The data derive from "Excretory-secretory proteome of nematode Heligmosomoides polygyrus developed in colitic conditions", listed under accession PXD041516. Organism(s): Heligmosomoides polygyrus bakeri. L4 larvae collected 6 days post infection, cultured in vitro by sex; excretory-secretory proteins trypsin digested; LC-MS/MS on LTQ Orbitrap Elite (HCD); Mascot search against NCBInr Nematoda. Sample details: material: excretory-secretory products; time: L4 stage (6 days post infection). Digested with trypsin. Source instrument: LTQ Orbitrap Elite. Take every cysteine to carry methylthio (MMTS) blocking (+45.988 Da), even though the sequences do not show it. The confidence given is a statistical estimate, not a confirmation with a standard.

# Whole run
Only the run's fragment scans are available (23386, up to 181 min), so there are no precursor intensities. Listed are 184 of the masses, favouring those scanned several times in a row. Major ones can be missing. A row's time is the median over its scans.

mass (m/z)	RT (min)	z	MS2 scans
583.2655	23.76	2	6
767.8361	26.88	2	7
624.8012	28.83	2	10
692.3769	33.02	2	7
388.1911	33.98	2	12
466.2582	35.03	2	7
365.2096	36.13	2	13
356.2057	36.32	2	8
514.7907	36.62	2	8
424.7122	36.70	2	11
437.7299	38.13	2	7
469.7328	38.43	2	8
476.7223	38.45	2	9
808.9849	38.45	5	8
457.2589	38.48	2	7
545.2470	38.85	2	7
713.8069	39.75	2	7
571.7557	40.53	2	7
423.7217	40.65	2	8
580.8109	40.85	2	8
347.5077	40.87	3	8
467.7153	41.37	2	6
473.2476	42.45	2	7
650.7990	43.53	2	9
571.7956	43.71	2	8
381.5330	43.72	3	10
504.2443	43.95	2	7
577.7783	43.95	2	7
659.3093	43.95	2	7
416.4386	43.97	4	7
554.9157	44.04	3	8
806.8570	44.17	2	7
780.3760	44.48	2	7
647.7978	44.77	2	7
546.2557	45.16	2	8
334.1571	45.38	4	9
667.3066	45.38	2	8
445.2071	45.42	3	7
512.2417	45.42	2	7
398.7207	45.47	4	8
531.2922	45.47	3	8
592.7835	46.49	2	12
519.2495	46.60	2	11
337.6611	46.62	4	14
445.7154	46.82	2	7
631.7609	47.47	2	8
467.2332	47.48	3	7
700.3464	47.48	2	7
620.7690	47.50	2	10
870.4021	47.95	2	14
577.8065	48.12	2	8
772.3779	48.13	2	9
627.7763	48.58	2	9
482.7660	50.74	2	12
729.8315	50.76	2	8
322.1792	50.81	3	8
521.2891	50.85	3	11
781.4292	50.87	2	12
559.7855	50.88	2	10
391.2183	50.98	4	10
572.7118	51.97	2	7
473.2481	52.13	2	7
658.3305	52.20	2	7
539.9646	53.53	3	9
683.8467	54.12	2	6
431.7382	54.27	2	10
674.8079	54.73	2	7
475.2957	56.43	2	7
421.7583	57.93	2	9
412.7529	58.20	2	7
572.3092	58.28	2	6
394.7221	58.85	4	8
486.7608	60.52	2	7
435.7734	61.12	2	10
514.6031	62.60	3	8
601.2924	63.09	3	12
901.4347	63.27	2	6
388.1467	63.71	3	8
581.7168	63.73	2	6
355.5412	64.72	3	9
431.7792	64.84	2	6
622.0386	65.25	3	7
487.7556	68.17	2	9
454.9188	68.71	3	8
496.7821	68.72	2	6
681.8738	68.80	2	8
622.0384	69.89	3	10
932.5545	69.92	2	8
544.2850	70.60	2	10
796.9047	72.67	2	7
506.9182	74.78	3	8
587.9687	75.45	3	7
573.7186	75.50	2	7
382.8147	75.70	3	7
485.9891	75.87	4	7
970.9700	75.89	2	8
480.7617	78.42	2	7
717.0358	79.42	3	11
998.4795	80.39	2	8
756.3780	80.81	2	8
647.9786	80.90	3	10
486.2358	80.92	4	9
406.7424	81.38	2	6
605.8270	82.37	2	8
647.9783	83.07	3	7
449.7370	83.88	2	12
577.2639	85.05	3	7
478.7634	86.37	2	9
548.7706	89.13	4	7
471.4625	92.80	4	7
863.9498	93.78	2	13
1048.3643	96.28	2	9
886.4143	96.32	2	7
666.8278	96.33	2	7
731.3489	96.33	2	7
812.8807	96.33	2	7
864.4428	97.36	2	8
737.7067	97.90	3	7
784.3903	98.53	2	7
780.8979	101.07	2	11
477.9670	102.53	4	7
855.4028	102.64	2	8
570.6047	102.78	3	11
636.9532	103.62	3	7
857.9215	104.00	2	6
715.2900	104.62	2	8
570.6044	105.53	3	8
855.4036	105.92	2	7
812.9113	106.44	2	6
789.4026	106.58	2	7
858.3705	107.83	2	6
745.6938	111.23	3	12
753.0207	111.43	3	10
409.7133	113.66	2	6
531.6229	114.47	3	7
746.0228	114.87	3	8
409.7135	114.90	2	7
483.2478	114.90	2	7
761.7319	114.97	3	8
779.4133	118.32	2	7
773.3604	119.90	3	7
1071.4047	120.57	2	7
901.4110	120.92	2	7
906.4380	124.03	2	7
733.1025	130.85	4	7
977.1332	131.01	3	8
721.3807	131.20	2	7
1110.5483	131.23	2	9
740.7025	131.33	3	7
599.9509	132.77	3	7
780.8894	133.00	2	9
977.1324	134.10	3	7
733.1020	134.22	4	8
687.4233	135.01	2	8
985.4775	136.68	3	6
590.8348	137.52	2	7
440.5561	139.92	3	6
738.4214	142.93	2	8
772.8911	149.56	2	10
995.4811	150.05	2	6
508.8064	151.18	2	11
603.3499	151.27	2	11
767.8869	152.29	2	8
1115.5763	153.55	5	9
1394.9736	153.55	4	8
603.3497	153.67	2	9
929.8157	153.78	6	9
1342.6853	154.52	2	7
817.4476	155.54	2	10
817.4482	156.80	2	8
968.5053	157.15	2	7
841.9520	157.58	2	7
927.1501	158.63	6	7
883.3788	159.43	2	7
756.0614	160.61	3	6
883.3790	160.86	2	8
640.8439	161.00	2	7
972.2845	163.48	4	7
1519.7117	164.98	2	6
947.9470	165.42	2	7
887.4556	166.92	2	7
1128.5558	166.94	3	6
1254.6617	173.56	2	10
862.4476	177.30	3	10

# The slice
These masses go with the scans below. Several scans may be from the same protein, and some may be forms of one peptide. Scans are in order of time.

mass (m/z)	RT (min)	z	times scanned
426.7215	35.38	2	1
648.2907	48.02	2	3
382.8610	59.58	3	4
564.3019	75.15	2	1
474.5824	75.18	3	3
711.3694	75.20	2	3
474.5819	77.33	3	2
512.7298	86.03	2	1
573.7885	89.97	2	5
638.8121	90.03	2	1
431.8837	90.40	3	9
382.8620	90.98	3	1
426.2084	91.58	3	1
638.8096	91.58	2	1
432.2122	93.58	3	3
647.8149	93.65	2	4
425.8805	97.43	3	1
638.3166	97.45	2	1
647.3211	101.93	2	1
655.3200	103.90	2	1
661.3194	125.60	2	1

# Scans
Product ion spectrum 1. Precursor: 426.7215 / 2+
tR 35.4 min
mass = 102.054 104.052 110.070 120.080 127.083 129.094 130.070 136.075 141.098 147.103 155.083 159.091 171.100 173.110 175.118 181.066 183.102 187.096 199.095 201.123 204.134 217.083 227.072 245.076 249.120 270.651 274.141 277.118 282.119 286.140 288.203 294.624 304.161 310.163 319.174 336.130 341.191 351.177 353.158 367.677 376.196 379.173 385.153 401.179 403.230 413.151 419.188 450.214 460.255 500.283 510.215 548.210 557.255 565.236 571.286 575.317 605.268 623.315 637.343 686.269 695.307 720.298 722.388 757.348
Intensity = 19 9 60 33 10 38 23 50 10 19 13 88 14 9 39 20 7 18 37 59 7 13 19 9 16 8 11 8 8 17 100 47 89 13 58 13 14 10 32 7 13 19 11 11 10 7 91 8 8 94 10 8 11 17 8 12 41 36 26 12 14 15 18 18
Sequence: TNHPDLR
Confidence in the match: 0.99
Assigned peaks: 110.07 is Imm-H, 175.12 is y1, 288.20 is y2, 319.17 is y5++, 336.13 is b3-NH3, 353.16 is b3, 376.20 is y6++, 403.23 is y3, 450.21 is b4, 500.28 is y4, 548.21 is b5-NH3, 565.24 is b5, 637.34 is y5

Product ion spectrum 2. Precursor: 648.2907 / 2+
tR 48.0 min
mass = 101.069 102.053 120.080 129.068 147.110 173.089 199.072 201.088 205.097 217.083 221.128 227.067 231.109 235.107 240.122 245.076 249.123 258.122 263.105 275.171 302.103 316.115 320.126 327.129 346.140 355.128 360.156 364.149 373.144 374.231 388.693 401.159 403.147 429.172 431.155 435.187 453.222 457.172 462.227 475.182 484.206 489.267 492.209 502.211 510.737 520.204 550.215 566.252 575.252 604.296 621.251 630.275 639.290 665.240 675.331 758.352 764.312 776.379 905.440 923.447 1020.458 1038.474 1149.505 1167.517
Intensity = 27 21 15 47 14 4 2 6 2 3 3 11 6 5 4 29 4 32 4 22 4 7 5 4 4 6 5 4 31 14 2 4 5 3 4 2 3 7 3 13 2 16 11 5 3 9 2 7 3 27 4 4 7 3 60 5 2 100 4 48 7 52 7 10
Sequence: GAEN(+0.98)FTADDVQK
Confidence in the match: 0.99
Assigned peaks: 101.07 is a2, 102.05 is Imm-E, 120.08 is Imm-F, 147.11 is y1, 201.09 is int. AE, 217.08 is int. EN(+0.98)-CO, 221.13 is int. FT-CO, 227.07 is int. EN(+0.98)-H2O, 235.11 is int. N(+0.98)F-CO, 245.08 is int. EN(+0.98), 249.12 is int. FT, 263.11 is int. N(+0.98)F, 275.17 is y2, 316.12 is int. AEN(+0.98), 346.14 is int. N(+0.98)FT-H2O, 355.13 is b4-H2O, 364.15 is int. N(+0.98)FT, 388.69 is y7++, 403.15 is int. TADD, 435.19 is int. N(+0.98)FTA, 453.22 is y8-H2O++, 462.23 is y8++, 489.27 is y4, 492.21 is a5, 510.74 is y9-H2O++, 520.20 is b5, 575.25 is y10-H2O++, 604.30 is y5, 621.25 is b6, 639.29 is precursor-H2O++, 675.33 is y6, 776.38 is y7, 905.44 is y8-H2O, 923.45 is y8, 1020.46 is y9-H2O, 1038.47 is y9, 1149.51 is y10-H2O, 1167.52 is y10

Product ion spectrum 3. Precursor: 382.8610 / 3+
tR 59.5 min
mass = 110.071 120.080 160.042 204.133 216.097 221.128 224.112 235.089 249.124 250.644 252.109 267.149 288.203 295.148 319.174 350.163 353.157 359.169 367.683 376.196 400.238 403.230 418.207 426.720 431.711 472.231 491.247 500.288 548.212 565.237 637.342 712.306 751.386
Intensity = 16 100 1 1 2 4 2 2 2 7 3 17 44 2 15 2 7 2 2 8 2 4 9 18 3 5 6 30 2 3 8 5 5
Relative to scan 1, this peptide measures about 294.13 Da heavier. The peaks in common include scan 1's y2, y3, y4, y5, y5++ and y6++.
Sequence: FFTNHPDLR
Confidence in the match: 0.99
Assigned peaks: 110.07 is Imm-H, 120.08 is Imm-F, 216.10 is int. TN, 221.13 is int. FT-CO, 224.11 is int. NH-CO, 249.12 is int. FT, 250.64 is y4++, 252.11 is int. NH, 267.15 is a2, 288.20 is y2, 319.17 is y5++, 353.16 is int. TNH, 367.68 is y6-NH3++, 376.20 is y6++, 403.23 is y3, 418.21 is y7-NH3++, 426.72 is y7++, 491.25 is y8-H2O++, 500.29 is y4, 637.34 is y5, 751.39 is y6

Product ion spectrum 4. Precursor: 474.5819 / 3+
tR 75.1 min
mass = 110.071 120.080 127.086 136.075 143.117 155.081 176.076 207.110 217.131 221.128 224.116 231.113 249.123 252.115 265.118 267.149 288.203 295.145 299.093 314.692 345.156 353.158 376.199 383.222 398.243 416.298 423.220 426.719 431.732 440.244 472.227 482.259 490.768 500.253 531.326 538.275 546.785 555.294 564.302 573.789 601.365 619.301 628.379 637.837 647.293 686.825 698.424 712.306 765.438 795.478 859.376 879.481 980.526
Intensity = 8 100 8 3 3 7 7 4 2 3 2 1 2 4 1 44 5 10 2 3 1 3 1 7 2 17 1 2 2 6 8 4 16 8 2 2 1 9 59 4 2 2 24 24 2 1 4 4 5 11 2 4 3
Sequence: FFFTNHPDLRK
Confidence in the match: 0.99
Assigned peaks: 110.07 is Imm-H, 120.08 is Imm-F, 221.13 is int. FT-CO, 231.11 is int. FT-H2O, 249.12 is int. FT, 267.15 is a2, 295.15 is b2, 314.69 is y5++, 353.16 is int. TNH, 383.22 is y6++, 416.30 is y3, 431.73 is y7-NH3++, 440.24 is y7++, 482.26 is y8-NH3++, 490.77 is y8++, 531.33 is y4, 555.29 is y9-H2O++, 564.30 is y9++, 628.38 is y5, 637.84 is y10++, 765.44 is y6, 879.48 is y7, 980.53 is y8

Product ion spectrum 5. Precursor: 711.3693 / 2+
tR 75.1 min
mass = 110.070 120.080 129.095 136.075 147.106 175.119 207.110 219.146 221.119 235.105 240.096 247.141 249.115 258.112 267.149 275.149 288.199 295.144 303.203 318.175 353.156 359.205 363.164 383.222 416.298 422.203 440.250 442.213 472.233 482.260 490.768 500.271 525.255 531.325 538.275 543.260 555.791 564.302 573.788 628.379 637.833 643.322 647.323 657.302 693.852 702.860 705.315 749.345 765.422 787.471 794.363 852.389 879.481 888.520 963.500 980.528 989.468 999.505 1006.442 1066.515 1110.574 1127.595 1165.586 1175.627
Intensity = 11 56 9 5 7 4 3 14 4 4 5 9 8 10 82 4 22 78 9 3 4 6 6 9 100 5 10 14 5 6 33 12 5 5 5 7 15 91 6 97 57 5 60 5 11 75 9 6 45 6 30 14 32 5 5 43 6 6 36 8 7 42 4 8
The same neutral mass as scan 4, at another charge and at about the same time. The peaks in common include scan 4's y4, y5, y6++, y7, y8, y8++, y9++ and y10++.
Sequence: FFFTNHPDLRK
Confidence in the match: 0.99
Assigned peaks: 110.07 is Imm-H, 120.08 is Imm-F, 267.15 is a2, 295.14 is b2, 353.16 is int. TNH, 363.16 is int. FTN, 383.22 is y6++, 416.30 is y3, 442.21 is b3, 490.77 is y8++, 525.26 is b4-H2O, 531.33 is y4, 543.26 is b4, 555.79 is y9-NH3++, 564.30 is y9++, 628.38 is y5, 637.83 is y10++, 657.30 is b5, 702.86 is precursor-NH3++, 794.36 is b6, 879.48 is y7, 963.50 is y8-NH3, 980.53 is y8, 1006.44 is b8, 1110.57 is y9-NH3, 1127.60 is y9

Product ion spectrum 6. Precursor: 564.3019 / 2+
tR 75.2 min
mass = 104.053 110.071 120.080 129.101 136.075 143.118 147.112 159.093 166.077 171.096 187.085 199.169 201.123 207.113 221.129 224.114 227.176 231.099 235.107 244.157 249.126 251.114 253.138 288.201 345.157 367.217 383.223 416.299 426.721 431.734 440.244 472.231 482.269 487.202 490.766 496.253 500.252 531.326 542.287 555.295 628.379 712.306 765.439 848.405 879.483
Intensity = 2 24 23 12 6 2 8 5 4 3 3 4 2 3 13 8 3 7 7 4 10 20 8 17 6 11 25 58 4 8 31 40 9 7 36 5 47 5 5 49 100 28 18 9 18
Relative to scan 4, the neutral mass is about 294.13 Da lighter. Recurring here: that scan's y3, y4, y5, y6, y6++, y7, y7++ and y8++.
Sequence: FTNHPDLRK
Confidence in the match: 0.99
Assigned peaks: 110.07 is Imm-H, 120.08 is Imm-F, 129.10 is y1-H2O, 147.11 is y1, 221.13 is a2, 249.13 is b2, 345.16 is b3-H2O, 383.22 is y6++, 416.30 is y3, 431.73 is y7-NH3++, 440.24 is y7++, 490.77 is y8++, 531.33 is y4, 555.30 is precursor-H2O++, 628.38 is y5, 712.31 is b6, 765.44 is y6, 879.48 is y7

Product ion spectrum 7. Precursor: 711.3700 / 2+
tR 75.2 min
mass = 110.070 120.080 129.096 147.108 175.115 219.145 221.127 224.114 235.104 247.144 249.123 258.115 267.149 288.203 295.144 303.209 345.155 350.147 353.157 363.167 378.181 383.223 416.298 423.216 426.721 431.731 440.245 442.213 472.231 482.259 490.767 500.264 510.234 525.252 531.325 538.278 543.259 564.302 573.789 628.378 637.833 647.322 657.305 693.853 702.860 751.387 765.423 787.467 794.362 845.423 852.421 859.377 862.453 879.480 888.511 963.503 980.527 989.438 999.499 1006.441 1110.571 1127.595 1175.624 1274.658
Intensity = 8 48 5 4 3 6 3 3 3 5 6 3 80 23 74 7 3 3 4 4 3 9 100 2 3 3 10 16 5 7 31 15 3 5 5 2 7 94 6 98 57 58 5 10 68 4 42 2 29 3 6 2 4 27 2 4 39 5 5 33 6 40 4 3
The same precursor as scan 5 and at about the same time. Recurring here: scan 5's y5, y6++, y7, y8, y8++, y9, y9++ and y10++.
Sequence: FFFTNHPDLRK
Confidence in the match: 0.99
Assigned peaks: 110.07 is Imm-H, 120.08 is Imm-F, 221.13 is int. FT-CO, 249.12 is int. FT, 267.15 is a2, 295.14 is b2, 345.16 is int. FTN-H2O, 350.15 is int. HPD, 353.16 is int. TNH, 363.17 is int. FTN, 383.22 is y6++, 416.30 is y3, 431.73 is y7-NH3++, 440.25 is y7++, 442.21 is b3, 482.26 is y8-NH3++, 490.77 is y8++, 510.23 is int. FFTN, 525.25 is b4-H2O, 531.33 is y4, 543.26 is b4, 564.30 is y9++, 628.38 is y5, 637.83 is y10++, 657.31 is b5, 702.86 is precursor-NH3++, 794.36 is b6, 862.45 is y7-NH3, 879.48 is y7, 963.50 is y8-NH3, 980.53 is y8, 1006.44 is b8, 1110.57 is y9-NH3, 1127.60 is y9, 1274.66 is y10

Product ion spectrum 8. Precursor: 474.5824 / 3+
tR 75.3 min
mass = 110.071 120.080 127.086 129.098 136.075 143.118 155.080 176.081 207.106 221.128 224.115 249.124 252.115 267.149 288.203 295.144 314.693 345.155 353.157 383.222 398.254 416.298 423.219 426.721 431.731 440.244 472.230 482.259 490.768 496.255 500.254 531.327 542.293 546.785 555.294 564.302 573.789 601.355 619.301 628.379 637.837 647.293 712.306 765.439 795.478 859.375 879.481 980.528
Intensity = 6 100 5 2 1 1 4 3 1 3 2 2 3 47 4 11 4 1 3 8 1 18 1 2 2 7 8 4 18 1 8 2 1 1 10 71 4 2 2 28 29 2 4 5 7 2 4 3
The same neutral mass as scan 7, in a different charge state and at about the same time. Shared peaks include scan 7's y5, y6++, y7, y7++, y8, y8++, y9++ and y10++.
Sequence: FFFTNHPDLRK
Confidence in the match: 0.99
Assigned peaks: 110.07 is Imm-H, 120.08 is Imm-F, 221.13 is int. FT-CO, 249.12 is int. FT, 267.15 is a2, 295.14 is b2, 314.69 is y5++, 353.16 is int. TNH, 383.22 is y6++, 416.30 is y3, 431.73 is y7-NH3++, 440.24 is y7++, 482.26 is y8-NH3++, 490.77 is y8++, 531.33 is y4, 555.29 is y9-H2O++, 564.30 is y9++, 628.38 is y5, 637.84 is y10++, 765.44 is y6, 879.48 is y7, 980.53 is y8

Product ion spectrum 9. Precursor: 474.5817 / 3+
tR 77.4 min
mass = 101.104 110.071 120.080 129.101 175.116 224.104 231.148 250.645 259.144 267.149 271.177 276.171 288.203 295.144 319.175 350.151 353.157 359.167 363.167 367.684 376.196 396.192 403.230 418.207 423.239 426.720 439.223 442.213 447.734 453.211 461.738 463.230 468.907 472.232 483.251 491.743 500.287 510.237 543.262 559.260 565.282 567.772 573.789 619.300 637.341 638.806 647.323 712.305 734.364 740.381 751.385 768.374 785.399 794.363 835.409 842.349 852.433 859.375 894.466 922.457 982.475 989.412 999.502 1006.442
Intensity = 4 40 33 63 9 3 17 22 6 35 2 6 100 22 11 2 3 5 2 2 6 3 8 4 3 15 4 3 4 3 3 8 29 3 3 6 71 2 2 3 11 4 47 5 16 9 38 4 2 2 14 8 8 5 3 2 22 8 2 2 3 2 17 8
Against scan 3, the neutral mass is about 275.16 Da heavier. Recurring here: that scan's y3, y4, y4++, y5, y5++, y6, y6++ and y7++.
Sequence: KFFFTNHPDLR
Confidence in the match: 0.99
Assigned peaks: 110.07 is Imm-H, 120.08 is Imm-F, 250.65 is y4++, 259.14 is b2-NH3, 267.15 is int. FF-CO, 271.18 is y2-NH3, 276.17 is b2, 288.20 is y2, 295.14 is int. FF, 319.18 is y5++, 353.16 is int. TNH, 363.17 is int. FTN, 367.68 is y6-NH3++, 376.20 is y6++, 396.19 is int. FFT, 403.23 is y3, 418.21 is y7-NH3++, 423.24 is b3, 426.72 is y7++, 442.21 is int. FFF, 463.23 is int. HPDL, 468.91 is precursor-NH3+++, 491.74 is y8-NH3++, 500.29 is y4, 510.24 is int. FFTN, 543.26 is int. FFFT, 559.26 is b9-NH3++, 567.77 is b9++, 573.79 is y9++, 637.34 is y5, 638.81 is y10-NH3++, 647.32 is y10++, 734.36 is y6-NH3, 751.39 is y6, 768.37 is b6-NH3, 785.40 is b6, 835.41 is y7-NH3, 852.43 is y7, 894.47 is a7, 922.46 is b7, 982.48 is y8-NH3, 999.50 is y8

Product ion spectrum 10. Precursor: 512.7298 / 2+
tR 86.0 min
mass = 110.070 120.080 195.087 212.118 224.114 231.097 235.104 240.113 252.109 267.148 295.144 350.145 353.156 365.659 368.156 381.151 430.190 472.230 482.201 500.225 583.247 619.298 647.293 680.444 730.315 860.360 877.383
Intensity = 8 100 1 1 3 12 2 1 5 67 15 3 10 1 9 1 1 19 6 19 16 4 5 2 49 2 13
Against scan 4, this peptide measures about 397.28 Da lighter. Recurring here: that scan's b2. Moved by the same mass, divided by the ion's charge: that scan's y5 to 231.10 (y2 here), y6 to 368.16 (y3 here), y7 to 482.20 (y4 here), y8 to 583.25 (y5 here), y9++ to 365.66 (y6++ here).
Sequence: FFFTNHPD
Confidence in the match: 0.99
Assigned peaks: 110.07 is Imm-H, 120.08 is Imm-F, 224.11 is int. NH-CO, 231.10 is y2, 252.11 is int. NH, 267.15 is a2, 295.14 is b2, 350.15 is y3-H2O, 353.16 is int. TNH, 365.66 is y6++, 368.16 is y3, 430.19 is y7-H2O++, 482.20 is y4, 500.23 is int. FTNH, 583.25 is y5, 730.32 is y6, 860.36 is y7-NH3, 877.38 is y7

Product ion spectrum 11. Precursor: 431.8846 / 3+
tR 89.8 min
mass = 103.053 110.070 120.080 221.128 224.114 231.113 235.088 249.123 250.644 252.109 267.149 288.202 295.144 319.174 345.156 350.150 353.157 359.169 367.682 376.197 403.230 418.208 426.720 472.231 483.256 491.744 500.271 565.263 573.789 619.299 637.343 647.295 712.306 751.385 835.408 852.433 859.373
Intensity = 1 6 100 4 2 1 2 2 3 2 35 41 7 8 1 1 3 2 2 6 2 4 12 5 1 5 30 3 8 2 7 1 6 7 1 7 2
Compared with scan 9, the neutral mass is about 128.09 Da lighter. Shared peaks include scan 9's y4++, y5, y5++, y6, y6++, y7, y7++ and y9++. Shifted by that mass: scan 9's b3 to 295.14 (b2 here).
Sequence: FFFTNHPDLR
Confidence in the match: 0.99
Assigned peaks: 110.07 is Imm-H, 120.08 is Imm-F, 221.13 is int. FT-CO, 224.11 is int. NH-CO, 231.11 is int. FT-H2O, 249.12 is int. FT, 250.64 is y4++, 252.11 is int. NH, 267.15 is a2, 288.20 is y2, 295.14 is b2, 319.17 is y5++, 353.16 is int. TNH, 367.68 is y6-NH3++, 376.20 is y6++, 403.23 is y3, 418.21 is y7-NH3++, 426.72 is y7++, 483.26 is y4-NH3, 491.74 is y8-NH3++, 573.79 is y9++, 637.34 is y5, 751.39 is y6, 835.41 is y7-NH3, 852.43 is y7

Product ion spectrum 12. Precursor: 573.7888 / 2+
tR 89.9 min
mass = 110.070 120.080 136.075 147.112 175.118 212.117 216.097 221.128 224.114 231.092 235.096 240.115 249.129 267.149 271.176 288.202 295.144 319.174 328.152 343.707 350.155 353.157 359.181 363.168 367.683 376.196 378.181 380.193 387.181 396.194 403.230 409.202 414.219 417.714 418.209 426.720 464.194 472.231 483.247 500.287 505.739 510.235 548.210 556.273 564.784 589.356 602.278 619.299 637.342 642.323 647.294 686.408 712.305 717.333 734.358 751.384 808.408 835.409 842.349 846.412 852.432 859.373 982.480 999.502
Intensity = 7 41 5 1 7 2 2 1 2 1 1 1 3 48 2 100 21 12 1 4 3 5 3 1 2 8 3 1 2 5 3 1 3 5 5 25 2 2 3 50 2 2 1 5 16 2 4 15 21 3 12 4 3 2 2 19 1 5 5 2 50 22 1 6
Same neutral mass as scan 3, at another charge, but 30 min later. Shared peaks include scan 3's y2, y3, y4, y5, y5++, y6, y6++ and y7++.
Sequence: FFTNHPDLR
Confidence in the match: 0.99
Assigned peaks: 110.07 is Imm-H, 120.08 is Imm-F, 175.12 is y1, 216.10 is int. TN, 267.15 is a2, 271.18 is y2-NH3, 288.20 is y2, 295.14 is b2, 319.17 is y5++, 353.16 is int. TNH, 363.17 is int. FTN, 367.68 is y6-NH3++, 376.20 is y6++, 378.18 is b3-H2O, 396.19 is b3, 403.23 is y3, 417.71 is y7-H2O++, 418.21 is y7-NH3++, 426.72 is y7++, 500.29 is y4, 510.24 is b4, 564.78 is precursor-H2O++, 619.30 is a5, 637.34 is y5, 647.29 is b5, 734.36 is y6-NH3, 751.38 is y6, 835.41 is y7-NH3, 842.35 is b7-NH3, 852.43 is y7, 859.37 is b7, 982.48 is y8-NH3, 999.50 is y8

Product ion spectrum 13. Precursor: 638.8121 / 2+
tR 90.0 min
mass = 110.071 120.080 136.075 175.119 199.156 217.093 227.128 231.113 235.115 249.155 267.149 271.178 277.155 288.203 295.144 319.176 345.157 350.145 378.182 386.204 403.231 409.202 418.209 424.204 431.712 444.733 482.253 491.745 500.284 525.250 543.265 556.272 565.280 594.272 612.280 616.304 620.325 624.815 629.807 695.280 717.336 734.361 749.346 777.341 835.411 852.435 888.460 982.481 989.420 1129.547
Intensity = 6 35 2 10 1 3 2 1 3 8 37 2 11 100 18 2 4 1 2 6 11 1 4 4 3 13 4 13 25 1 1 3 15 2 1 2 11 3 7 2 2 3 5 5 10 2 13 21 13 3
Against scan 11, the neutral mass is about 17.02 Da lighter. Shared peaks include scan 11's b2, y2, y3 and y5++. Moved by the same mass, divided by the ion's charge: that scan's y6 to 734.36, y7 to 835.41, y7++ to 418.21, y9++ to 565.28.
Sequence: FFFTN(-17.03)HPDLR
Confidence in the match: 0.70
Assigned peaks: 110.07 is Imm-H, 120.08 is Imm-F, 175.12 is y1, 267.15 is a2, 271.18 is y2-NH3, 288.20 is y2, 295.14 is b2, 319.18 is y5++, 350.15 is int. HPD, 386.20 is y3-NH3, 403.23 is y3, 409.20 is y7-H2O++, 418.21 is y7++, 424.20 is b3-H2O, 491.75 is y8++, 500.28 is y4, 525.25 is b4-H2O, 543.27 is b4, 556.27 is y9-H2O++, 565.28 is y9++, 620.33 is y5-NH3, 629.81 is precursor-H2O++, 717.34 is y6-NH3, 734.36 is y6, 749.35 is a6, 777.34 is b6, 835.41 is y7, 982.48 is y8, 989.42 is b8, 1129.55 is y9

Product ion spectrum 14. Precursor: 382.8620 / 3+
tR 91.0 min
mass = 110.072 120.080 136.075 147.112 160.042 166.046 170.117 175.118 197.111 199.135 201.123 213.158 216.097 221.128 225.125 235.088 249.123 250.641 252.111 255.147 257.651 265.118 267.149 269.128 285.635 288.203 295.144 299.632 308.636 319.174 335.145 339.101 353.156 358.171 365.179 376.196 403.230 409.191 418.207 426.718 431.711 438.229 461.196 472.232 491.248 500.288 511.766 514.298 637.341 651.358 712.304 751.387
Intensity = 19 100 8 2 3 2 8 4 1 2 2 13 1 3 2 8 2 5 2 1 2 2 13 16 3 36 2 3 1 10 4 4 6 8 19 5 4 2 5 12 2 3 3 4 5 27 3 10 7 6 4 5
The same neutral mass as scan 12, at another charge. Shared peaks include scan 12's y1, y2, y3, y5, y5++, y6, y6++ and y7++.
Sequence: FFTNHPDLR
Confidence in the match: 0.99
Assigned peaks: 110.07 is Imm-H, 120.08 is Imm-F, 175.12 is y1, 216.10 is int. TN, 221.13 is int. FT-CO, 249.12 is int. FT, 250.64 is y4++, 252.11 is int. NH, 267.15 is a2, 288.20 is y2, 295.14 is b2, 319.17 is y5++, 335.15 is int. TNH-H2O, 353.16 is int. TNH, 376.20 is y6++, 403.23 is y3, 418.21 is y7-NH3++, 426.72 is y7++, 491.25 is y8-H2O++, 637.34 is y5, 751.39 is y6

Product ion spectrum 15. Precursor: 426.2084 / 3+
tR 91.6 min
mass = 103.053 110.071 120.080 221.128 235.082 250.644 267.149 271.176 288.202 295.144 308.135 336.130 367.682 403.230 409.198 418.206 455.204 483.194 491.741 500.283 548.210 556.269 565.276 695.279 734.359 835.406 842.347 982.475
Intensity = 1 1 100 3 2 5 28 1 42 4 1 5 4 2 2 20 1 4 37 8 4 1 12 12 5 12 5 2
Against scan 11, the neutral mass is about 17.03 Da lighter. Recurring here: that scan's b2, y2, y3 and y4++. Shifted by that mass, divided by the ion's charge: that scan's y6 to 734.36, y6++ to 367.68, y7 to 835.41, y7++ to 418.21, y9++ to 565.28.
Sequence: FFFTN(-17.03)HPDLR
Confidence in the match: 0.75
Assigned peaks: 110.07 is Imm-H, 120.08 is Imm-F, 235.08 is int. N(-17.03)H, 250.64 is y4++, 267.15 is a2, 271.18 is y2-NH3, 288.20 is y2, 295.14 is b2, 336.13 is int. TN(-17.03)H, 367.68 is y6++, 403.23 is y3, 409.20 is y7-H2O++, 418.21 is y7++, 491.74 is y8++, 500.28 is y4, 556.27 is y9-H2O++, 565.28 is y9++, 734.36 is y6, 835.41 is y7, 982.48 is y8

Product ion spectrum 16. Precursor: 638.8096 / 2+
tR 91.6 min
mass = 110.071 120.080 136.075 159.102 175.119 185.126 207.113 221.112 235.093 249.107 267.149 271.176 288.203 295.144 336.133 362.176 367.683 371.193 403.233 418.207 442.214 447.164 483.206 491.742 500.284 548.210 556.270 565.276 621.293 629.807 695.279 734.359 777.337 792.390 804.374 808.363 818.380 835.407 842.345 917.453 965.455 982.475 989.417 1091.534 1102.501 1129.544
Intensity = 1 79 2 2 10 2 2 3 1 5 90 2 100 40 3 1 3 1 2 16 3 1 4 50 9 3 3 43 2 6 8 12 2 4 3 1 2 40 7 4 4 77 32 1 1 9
Relative to scan 11, the neutral mass is about 17.03 Da lighter. The peaks in common include scan 11's b2, y2 and y3. Moved by the same mass, divided by the ion's charge: scan 11's y6 to 734.36, y6++ to 367.68, y7 to 835.41, y7++ to 418.21, y9++ to 565.28.
Sequence: FFFTN(-17.03)HPDLR
Confidence in the match: 0.75
Assigned peaks: 110.07 is Imm-H, 120.08 is Imm-F, 175.12 is y1, 267.15 is a2, 271.18 is y2-NH3, 288.20 is y2, 295.14 is b2, 336.13 is int. TN(-17.03)H, 367.68 is y6++, 403.23 is y3, 418.21 is y7++, 442.21 is b3, 447.16 is int. N(-17.03)HPD, 491.74 is y8++, 500.28 is y4, 556.27 is y9-H2O++, 565.28 is y9++, 629.81 is precursor-H2O++, 734.36 is y6, 777.34 is b6, 818.38 is y7-NH3, 835.41 is y7, 965.46 is y8-NH3, 982.48 is y8, 989.42 is b8, 1102.50 is b9, 1129.54 is y9

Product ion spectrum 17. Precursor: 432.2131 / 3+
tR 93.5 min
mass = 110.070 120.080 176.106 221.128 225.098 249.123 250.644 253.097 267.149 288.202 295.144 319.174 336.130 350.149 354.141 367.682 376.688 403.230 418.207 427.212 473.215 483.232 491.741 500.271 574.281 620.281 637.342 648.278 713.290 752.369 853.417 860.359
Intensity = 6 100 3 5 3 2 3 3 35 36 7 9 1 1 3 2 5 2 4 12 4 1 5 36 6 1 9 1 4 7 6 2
Against scan 11, the neutral mass is about 0.99 Da heavier. Recurring here: that scan's b2, y2, y3, y4++, y5 and y5++. Moved by the same mass, divided by the ion's charge: that scan's y6 to 752.37, y6++ to 376.69, y7 to 853.42, y7++ to 427.21, y9++ to 574.28.
Sequence: FFFTN(+0.98)HPDLR
Confidence in the match: 0.99
Assigned peaks: 110.07 is Imm-H, 120.08 is Imm-F, 221.13 is int. FT-CO, 249.12 is int. FT, 250.64 is y4++, 267.15 is a2, 288.20 is y2, 295.14 is b2, 319.17 is y5++, 336.13 is int. TN(+0.98)H-H2O, 350.15 is int. N(+0.98)HP, 354.14 is int. TN(+0.98)H, 367.68 is y6-H2O++, 376.69 is y6++, 403.23 is y3, 418.21 is y7-H2O++, 427.21 is y7++, 491.74 is y8-H2O++, 574.28 is y9++, 637.34 is y5, 752.37 is y6, 853.42 is y7

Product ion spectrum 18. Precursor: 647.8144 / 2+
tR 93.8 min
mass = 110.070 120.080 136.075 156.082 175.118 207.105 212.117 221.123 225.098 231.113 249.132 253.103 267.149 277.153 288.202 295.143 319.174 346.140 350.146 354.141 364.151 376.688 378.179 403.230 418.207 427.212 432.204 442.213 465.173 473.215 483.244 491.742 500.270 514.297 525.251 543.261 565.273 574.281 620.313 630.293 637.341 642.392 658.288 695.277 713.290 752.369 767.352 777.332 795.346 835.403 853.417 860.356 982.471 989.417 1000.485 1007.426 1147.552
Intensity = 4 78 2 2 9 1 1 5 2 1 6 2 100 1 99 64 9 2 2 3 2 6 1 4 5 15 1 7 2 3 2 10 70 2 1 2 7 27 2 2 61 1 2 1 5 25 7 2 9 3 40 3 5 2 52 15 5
Same neutral mass as scan 17, in a different charge state and at about the same time. Recurring here: scan 17's y3, y5, y5++, y6, y6++, y7, y7++ and y9++.
Sequence: FFFTN(+0.98)HPDLR
Confidence in the match: 0.99
Assigned peaks: 110.07 is Imm-H, 120.08 is Imm-F, 175.12 is y1, 267.15 is a2, 288.20 is y2, 295.14 is b2, 319.17 is y5++, 346.14 is int. FTN(+0.98)-H2O, 350.15 is int. N(+0.98)HP, 354.14 is int. TN(+0.98)H, 364.15 is int. FTN(+0.98), 376.69 is y6++, 403.23 is y3, 418.21 is y7-H2O++, 427.21 is y7++, 442.21 is b3, 465.17 is int. N(+0.98)HPD, 491.74 is y8-H2O++, 525.25 is b4-H2O, 543.26 is b4, 565.27 is y9-H2O++, 574.28 is y9++, 620.31 is y5-NH3, 630.29 is a5, 637.34 is y5, 658.29 is b5, 752.37 is y6, 767.35 is a6, 777.33 is b6-H2O, 795.35 is b6, 835.40 is y7-H2O, 853.42 is y7, 982.47 is y8-H2O, 989.42 is b8-H2O, 1000.49 is y8, 1007.43 is b8, 1147.55 is y9

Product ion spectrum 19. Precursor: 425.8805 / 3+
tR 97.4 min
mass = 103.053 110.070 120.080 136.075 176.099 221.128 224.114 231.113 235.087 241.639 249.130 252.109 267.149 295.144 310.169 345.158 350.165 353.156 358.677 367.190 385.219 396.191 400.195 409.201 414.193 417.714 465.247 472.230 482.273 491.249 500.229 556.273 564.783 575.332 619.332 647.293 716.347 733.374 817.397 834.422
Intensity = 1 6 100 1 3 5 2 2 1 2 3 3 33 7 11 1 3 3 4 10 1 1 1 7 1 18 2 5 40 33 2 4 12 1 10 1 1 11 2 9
Compared with scan 11, this peptide measures about 18.01 Da lighter. Recurring here: scan 11's b2. Shifted by that mass, divided by the ion's charge: scan 11's y3 to 385.22, y4++ to 241.64, y5 to 619.33, y5++ to 310.17, y6 to 733.37.
Sequence: FFFTNHPD(-18.01)LR
Confidence in the match: 0.85
Assigned peaks: 110.07 is Imm-H, 120.08 is Imm-F, 224.11 is int. NH-CO, 241.64 is y4++, 252.11 is int. NH, 267.15 is a2, 295.14 is b2, 310.17 is y5++, 353.16 is int. TNH, 358.68 is y6-NH3++, 367.19 is y6++, 385.22 is y3, 396.19 is int. FFT, 409.20 is y7-NH3++, 417.71 is y7++, 465.25 is y4-NH3, 482.27 is y4, 491.25 is y8++, 500.23 is int. FTNH, 556.27 is y9-NH3++, 564.78 is y9++, 619.33 is y5, 716.35 is y6-NH3, 733.37 is y6, 817.40 is y7-NH3, 834.42 is y7

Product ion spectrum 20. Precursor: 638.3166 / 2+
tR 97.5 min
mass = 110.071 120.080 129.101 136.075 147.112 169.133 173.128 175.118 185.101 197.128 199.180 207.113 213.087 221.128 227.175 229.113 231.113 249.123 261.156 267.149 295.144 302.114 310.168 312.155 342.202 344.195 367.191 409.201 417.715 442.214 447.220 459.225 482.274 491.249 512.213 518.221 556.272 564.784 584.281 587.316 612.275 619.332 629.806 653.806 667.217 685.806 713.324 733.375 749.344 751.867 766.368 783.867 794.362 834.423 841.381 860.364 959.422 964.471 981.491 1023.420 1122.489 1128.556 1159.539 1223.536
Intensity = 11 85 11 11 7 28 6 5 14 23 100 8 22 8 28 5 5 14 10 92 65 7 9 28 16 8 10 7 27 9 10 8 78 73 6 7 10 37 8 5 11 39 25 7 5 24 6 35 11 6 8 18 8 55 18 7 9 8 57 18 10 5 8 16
The same neutral mass as scan 19, at another charge and at about the same time. Shared peaks include that scan's y5, y5++, y6, y6++, y7, y7++, y8++ and y9++.
Sequence: FFFTNHPD(-18.01)LR
Confidence in the match: 0.85
Assigned peaks: 110.07 is Imm-H, 120.08 is Imm-F, 175.12 is y1, 221.13 is int. FT-CO, 231.11 is int. FT-H2O, 249.12 is int. FT, 267.15 is a2, 295.14 is b2, 310.17 is y5++, 367.19 is y6++, 409.20 is y7-NH3++, 417.72 is y7++, 442.21 is b3, 482.27 is y4, 491.25 is y8++, 556.27 is y9-NH3++, 564.78 is y9++, 619.33 is y5, 629.81 is precursor-NH3++, 733.38 is y6, 766.37 is a6, 794.36 is b6, 834.42 is y7, 964.47 is y8-NH3, 981.49 is y8, 1128.56 is y9

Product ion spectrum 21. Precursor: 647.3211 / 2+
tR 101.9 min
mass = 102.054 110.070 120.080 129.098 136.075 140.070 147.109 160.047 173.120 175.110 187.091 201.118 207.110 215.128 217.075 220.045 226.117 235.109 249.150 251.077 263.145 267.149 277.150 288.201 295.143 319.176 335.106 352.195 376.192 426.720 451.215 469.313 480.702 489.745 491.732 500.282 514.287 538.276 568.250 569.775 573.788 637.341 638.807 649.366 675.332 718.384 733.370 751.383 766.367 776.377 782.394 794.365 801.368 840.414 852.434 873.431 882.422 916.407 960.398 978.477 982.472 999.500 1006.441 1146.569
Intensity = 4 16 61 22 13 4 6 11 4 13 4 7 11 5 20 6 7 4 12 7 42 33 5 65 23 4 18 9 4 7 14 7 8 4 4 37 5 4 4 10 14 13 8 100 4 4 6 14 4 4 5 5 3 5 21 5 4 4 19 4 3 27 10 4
Same neutral mass as scan 11, at another charge, but 12 min later. Recurring here: scan 11's y2, y5, y5++, y6, y6++, y7, y7++ and y9++.
Sequence: FFFTNHPDLR
Confidence in the match: 0.99
Assigned peaks: 110.07 is Imm-H, 120.08 is Imm-F, 267.15 is a2, 288.20 is y2, 295.14 is b2, 319.18 is y5++, 376.19 is y6++, 426.72 is y7++, 500.28 is y4, 573.79 is y9++, 637.34 is y5, 638.81 is precursor-NH3++, 733.37 is y6-H2O, 751.38 is y6, 766.37 is a6, 794.37 is b6, 852.43 is y7, 982.47 is y8-NH3, 999.50 is y8, 1006.44 is b8, 1146.57 is y9

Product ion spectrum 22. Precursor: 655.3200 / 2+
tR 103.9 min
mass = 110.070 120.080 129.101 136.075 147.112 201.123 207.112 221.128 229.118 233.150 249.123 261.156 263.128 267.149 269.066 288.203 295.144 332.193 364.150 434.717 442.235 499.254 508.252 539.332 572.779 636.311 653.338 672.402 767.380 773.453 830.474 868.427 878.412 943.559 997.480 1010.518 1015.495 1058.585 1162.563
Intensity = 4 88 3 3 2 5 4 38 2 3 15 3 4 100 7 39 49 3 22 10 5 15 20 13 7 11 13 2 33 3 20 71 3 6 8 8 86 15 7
Compared with scan 11, this peptide measures about 15.99 Da heavier. Shared peaks include that scan's b2 and y2. Moved by the same mass, divided by the ion's charge: scan 11's y5 to 653.34, y6 to 767.38, y7 to 868.43, y7++ to 434.72.
Sequence: FFFTNHP(+15.99)DLR
Confidence in the match: 0.70
Other contenders: FFFTNH(+15.99)PDLR, probability 0.05
Localization is not certain.
Assigned peaks for the leading candidate: 110.07 is Imm-H, 120.08 is Imm-F, 201.12 is int. DL-CO, 221.13 is int. FT-CO, 229.12 is int. DL, 249.12 is int. FT, 267.15 is a2, 288.20 is y2, 295.14 is b2, 434.72 is y7++, 499.25 is y4-NH3, 508.25 is y8++, 572.78 is y9-H2O++, 636.31 is y5-NH3, 653.34 is y5, 767.38 is y6, 868.43 is y7, 997.48 is y8-H2O, 1015.50 is y8, 1162.56 is y9

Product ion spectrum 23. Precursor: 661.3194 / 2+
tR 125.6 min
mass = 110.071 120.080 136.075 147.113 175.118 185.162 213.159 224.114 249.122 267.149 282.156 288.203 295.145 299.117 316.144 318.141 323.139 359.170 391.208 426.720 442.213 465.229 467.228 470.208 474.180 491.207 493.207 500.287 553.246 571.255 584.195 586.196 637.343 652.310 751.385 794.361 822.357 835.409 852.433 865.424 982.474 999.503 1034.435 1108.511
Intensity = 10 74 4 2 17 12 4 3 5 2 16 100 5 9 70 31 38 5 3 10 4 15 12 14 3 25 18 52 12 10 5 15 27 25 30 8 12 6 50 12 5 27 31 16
Relative to scan 11, the neutral mass is about 27.99 Da heavier. Recurring here: scan 11's y2, y5, y6, y7 and y7++. Moved by the same mass: that scan's b2 to 323.14.
Sequence: (+27.99)-FFFTNHPDLR
Confidence in the match: 0.85
Assigned peaks: 110.07 is Imm-H, 120.08 is Imm-F, 175.12 is y1, 249.12 is int. FT, 288.20 is y2, 295.15 is a2, 323.14 is b2, 426.72 is y7++, 442.21 is a3, 470.21 is b3, 500.29 is y4, 553.25 is b4-H2O, 571.26 is b4, 637.34 is y5, 652.31 is precursor-H2O++, 751.39 is y6, 794.36 is a6, 822.36 is b6, 835.41 is y7-NH3, 852.43 is y7, 982.47 is y8-NH3, 999.50 is y8, 1034.44 is b8

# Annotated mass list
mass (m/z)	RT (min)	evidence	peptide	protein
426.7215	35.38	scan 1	TNHPDLR	GLOBIN domain-containing protein (A0A183F277)
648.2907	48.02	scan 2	GAEN(+0.98)FTADDVQK	GLOBIN domain-containing protein (A0A183F277)
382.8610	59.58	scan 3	FFTNHPDLR	GLOBIN domain-containing protein (A0A183F277)
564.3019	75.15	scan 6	FTNHPDLRK	GLOBIN domain-containing protein (A0A183F277)
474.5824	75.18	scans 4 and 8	FFFTNHPDLRK	GLOBIN domain-containing protein (A0A183F277)
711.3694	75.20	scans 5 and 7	FFFTNHPDLRK	GLOBIN domain-containing protein (A0A183F277)
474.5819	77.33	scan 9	KFFFTNHPDLR	GLOBIN domain-containing protein (A0A183F277)
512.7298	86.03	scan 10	FFFTNHPD	GLOBIN domain-containing protein (A0A183F277)
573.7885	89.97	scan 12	FFTNHPDLR	GLOBIN domain-containing protein (A0A183F277)
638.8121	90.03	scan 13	FFFTN(-17.03)HPDLR (uncertain)	GLOBIN domain-containing protein (A0A183F277), if the peptide is right
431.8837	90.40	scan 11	FFFTNHPDLR	GLOBIN domain-containing protein (A0A183F277)
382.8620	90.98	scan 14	FFTNHPDLR	GLOBIN domain-containing protein (A0A183F277)
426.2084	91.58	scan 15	FFFTN(-17.03)HPDLR (uncertain)	GLOBIN domain-containing protein (A0A183F277), if the peptide is right
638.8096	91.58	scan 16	FFFTN(-17.03)HPDLR (uncertain)	GLOBIN domain-containing protein (A0A183F277), if the peptide is right
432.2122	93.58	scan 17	FFFTN(+0.98)HPDLR	GLOBIN domain-containing protein (A0A183F277)
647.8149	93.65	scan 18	FFFTN(+0.98)HPDLR	GLOBIN domain-containing protein (A0A183F277)
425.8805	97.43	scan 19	FFFTNHPD(-18.01)LR	GLOBIN domain-containing protein (A0A183F277)
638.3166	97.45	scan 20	FFFTNHPD(-18.01)LR	GLOBIN domain-containing protein (A0A183F277)
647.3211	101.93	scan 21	FFFTNHPDLR	GLOBIN domain-containing protein (A0A183F277)
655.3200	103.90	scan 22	FFFTNHP(+15.99)DLR (uncertain)	GLOBIN domain-containing protein (A0A183F277), if the peptide is right
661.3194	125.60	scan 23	(+27.99)-FFFTNHPDLR	GLOBIN domain-containing protein (A0A183F277)

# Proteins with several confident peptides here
- Scans 1, 2, 3, 4, 5, 6, 7, 8, 9, 10, 11, 12, 14, 17, 18, 19, 20, 21 and 23: 8 peptides of GLOBIN domain-containing protein (HPBE_LOCUS208, A0A183F277). These scans cover residues 30-41 and 45-56 of its 153 residues. Scans 13, 15, 16 and 22 may belong here too.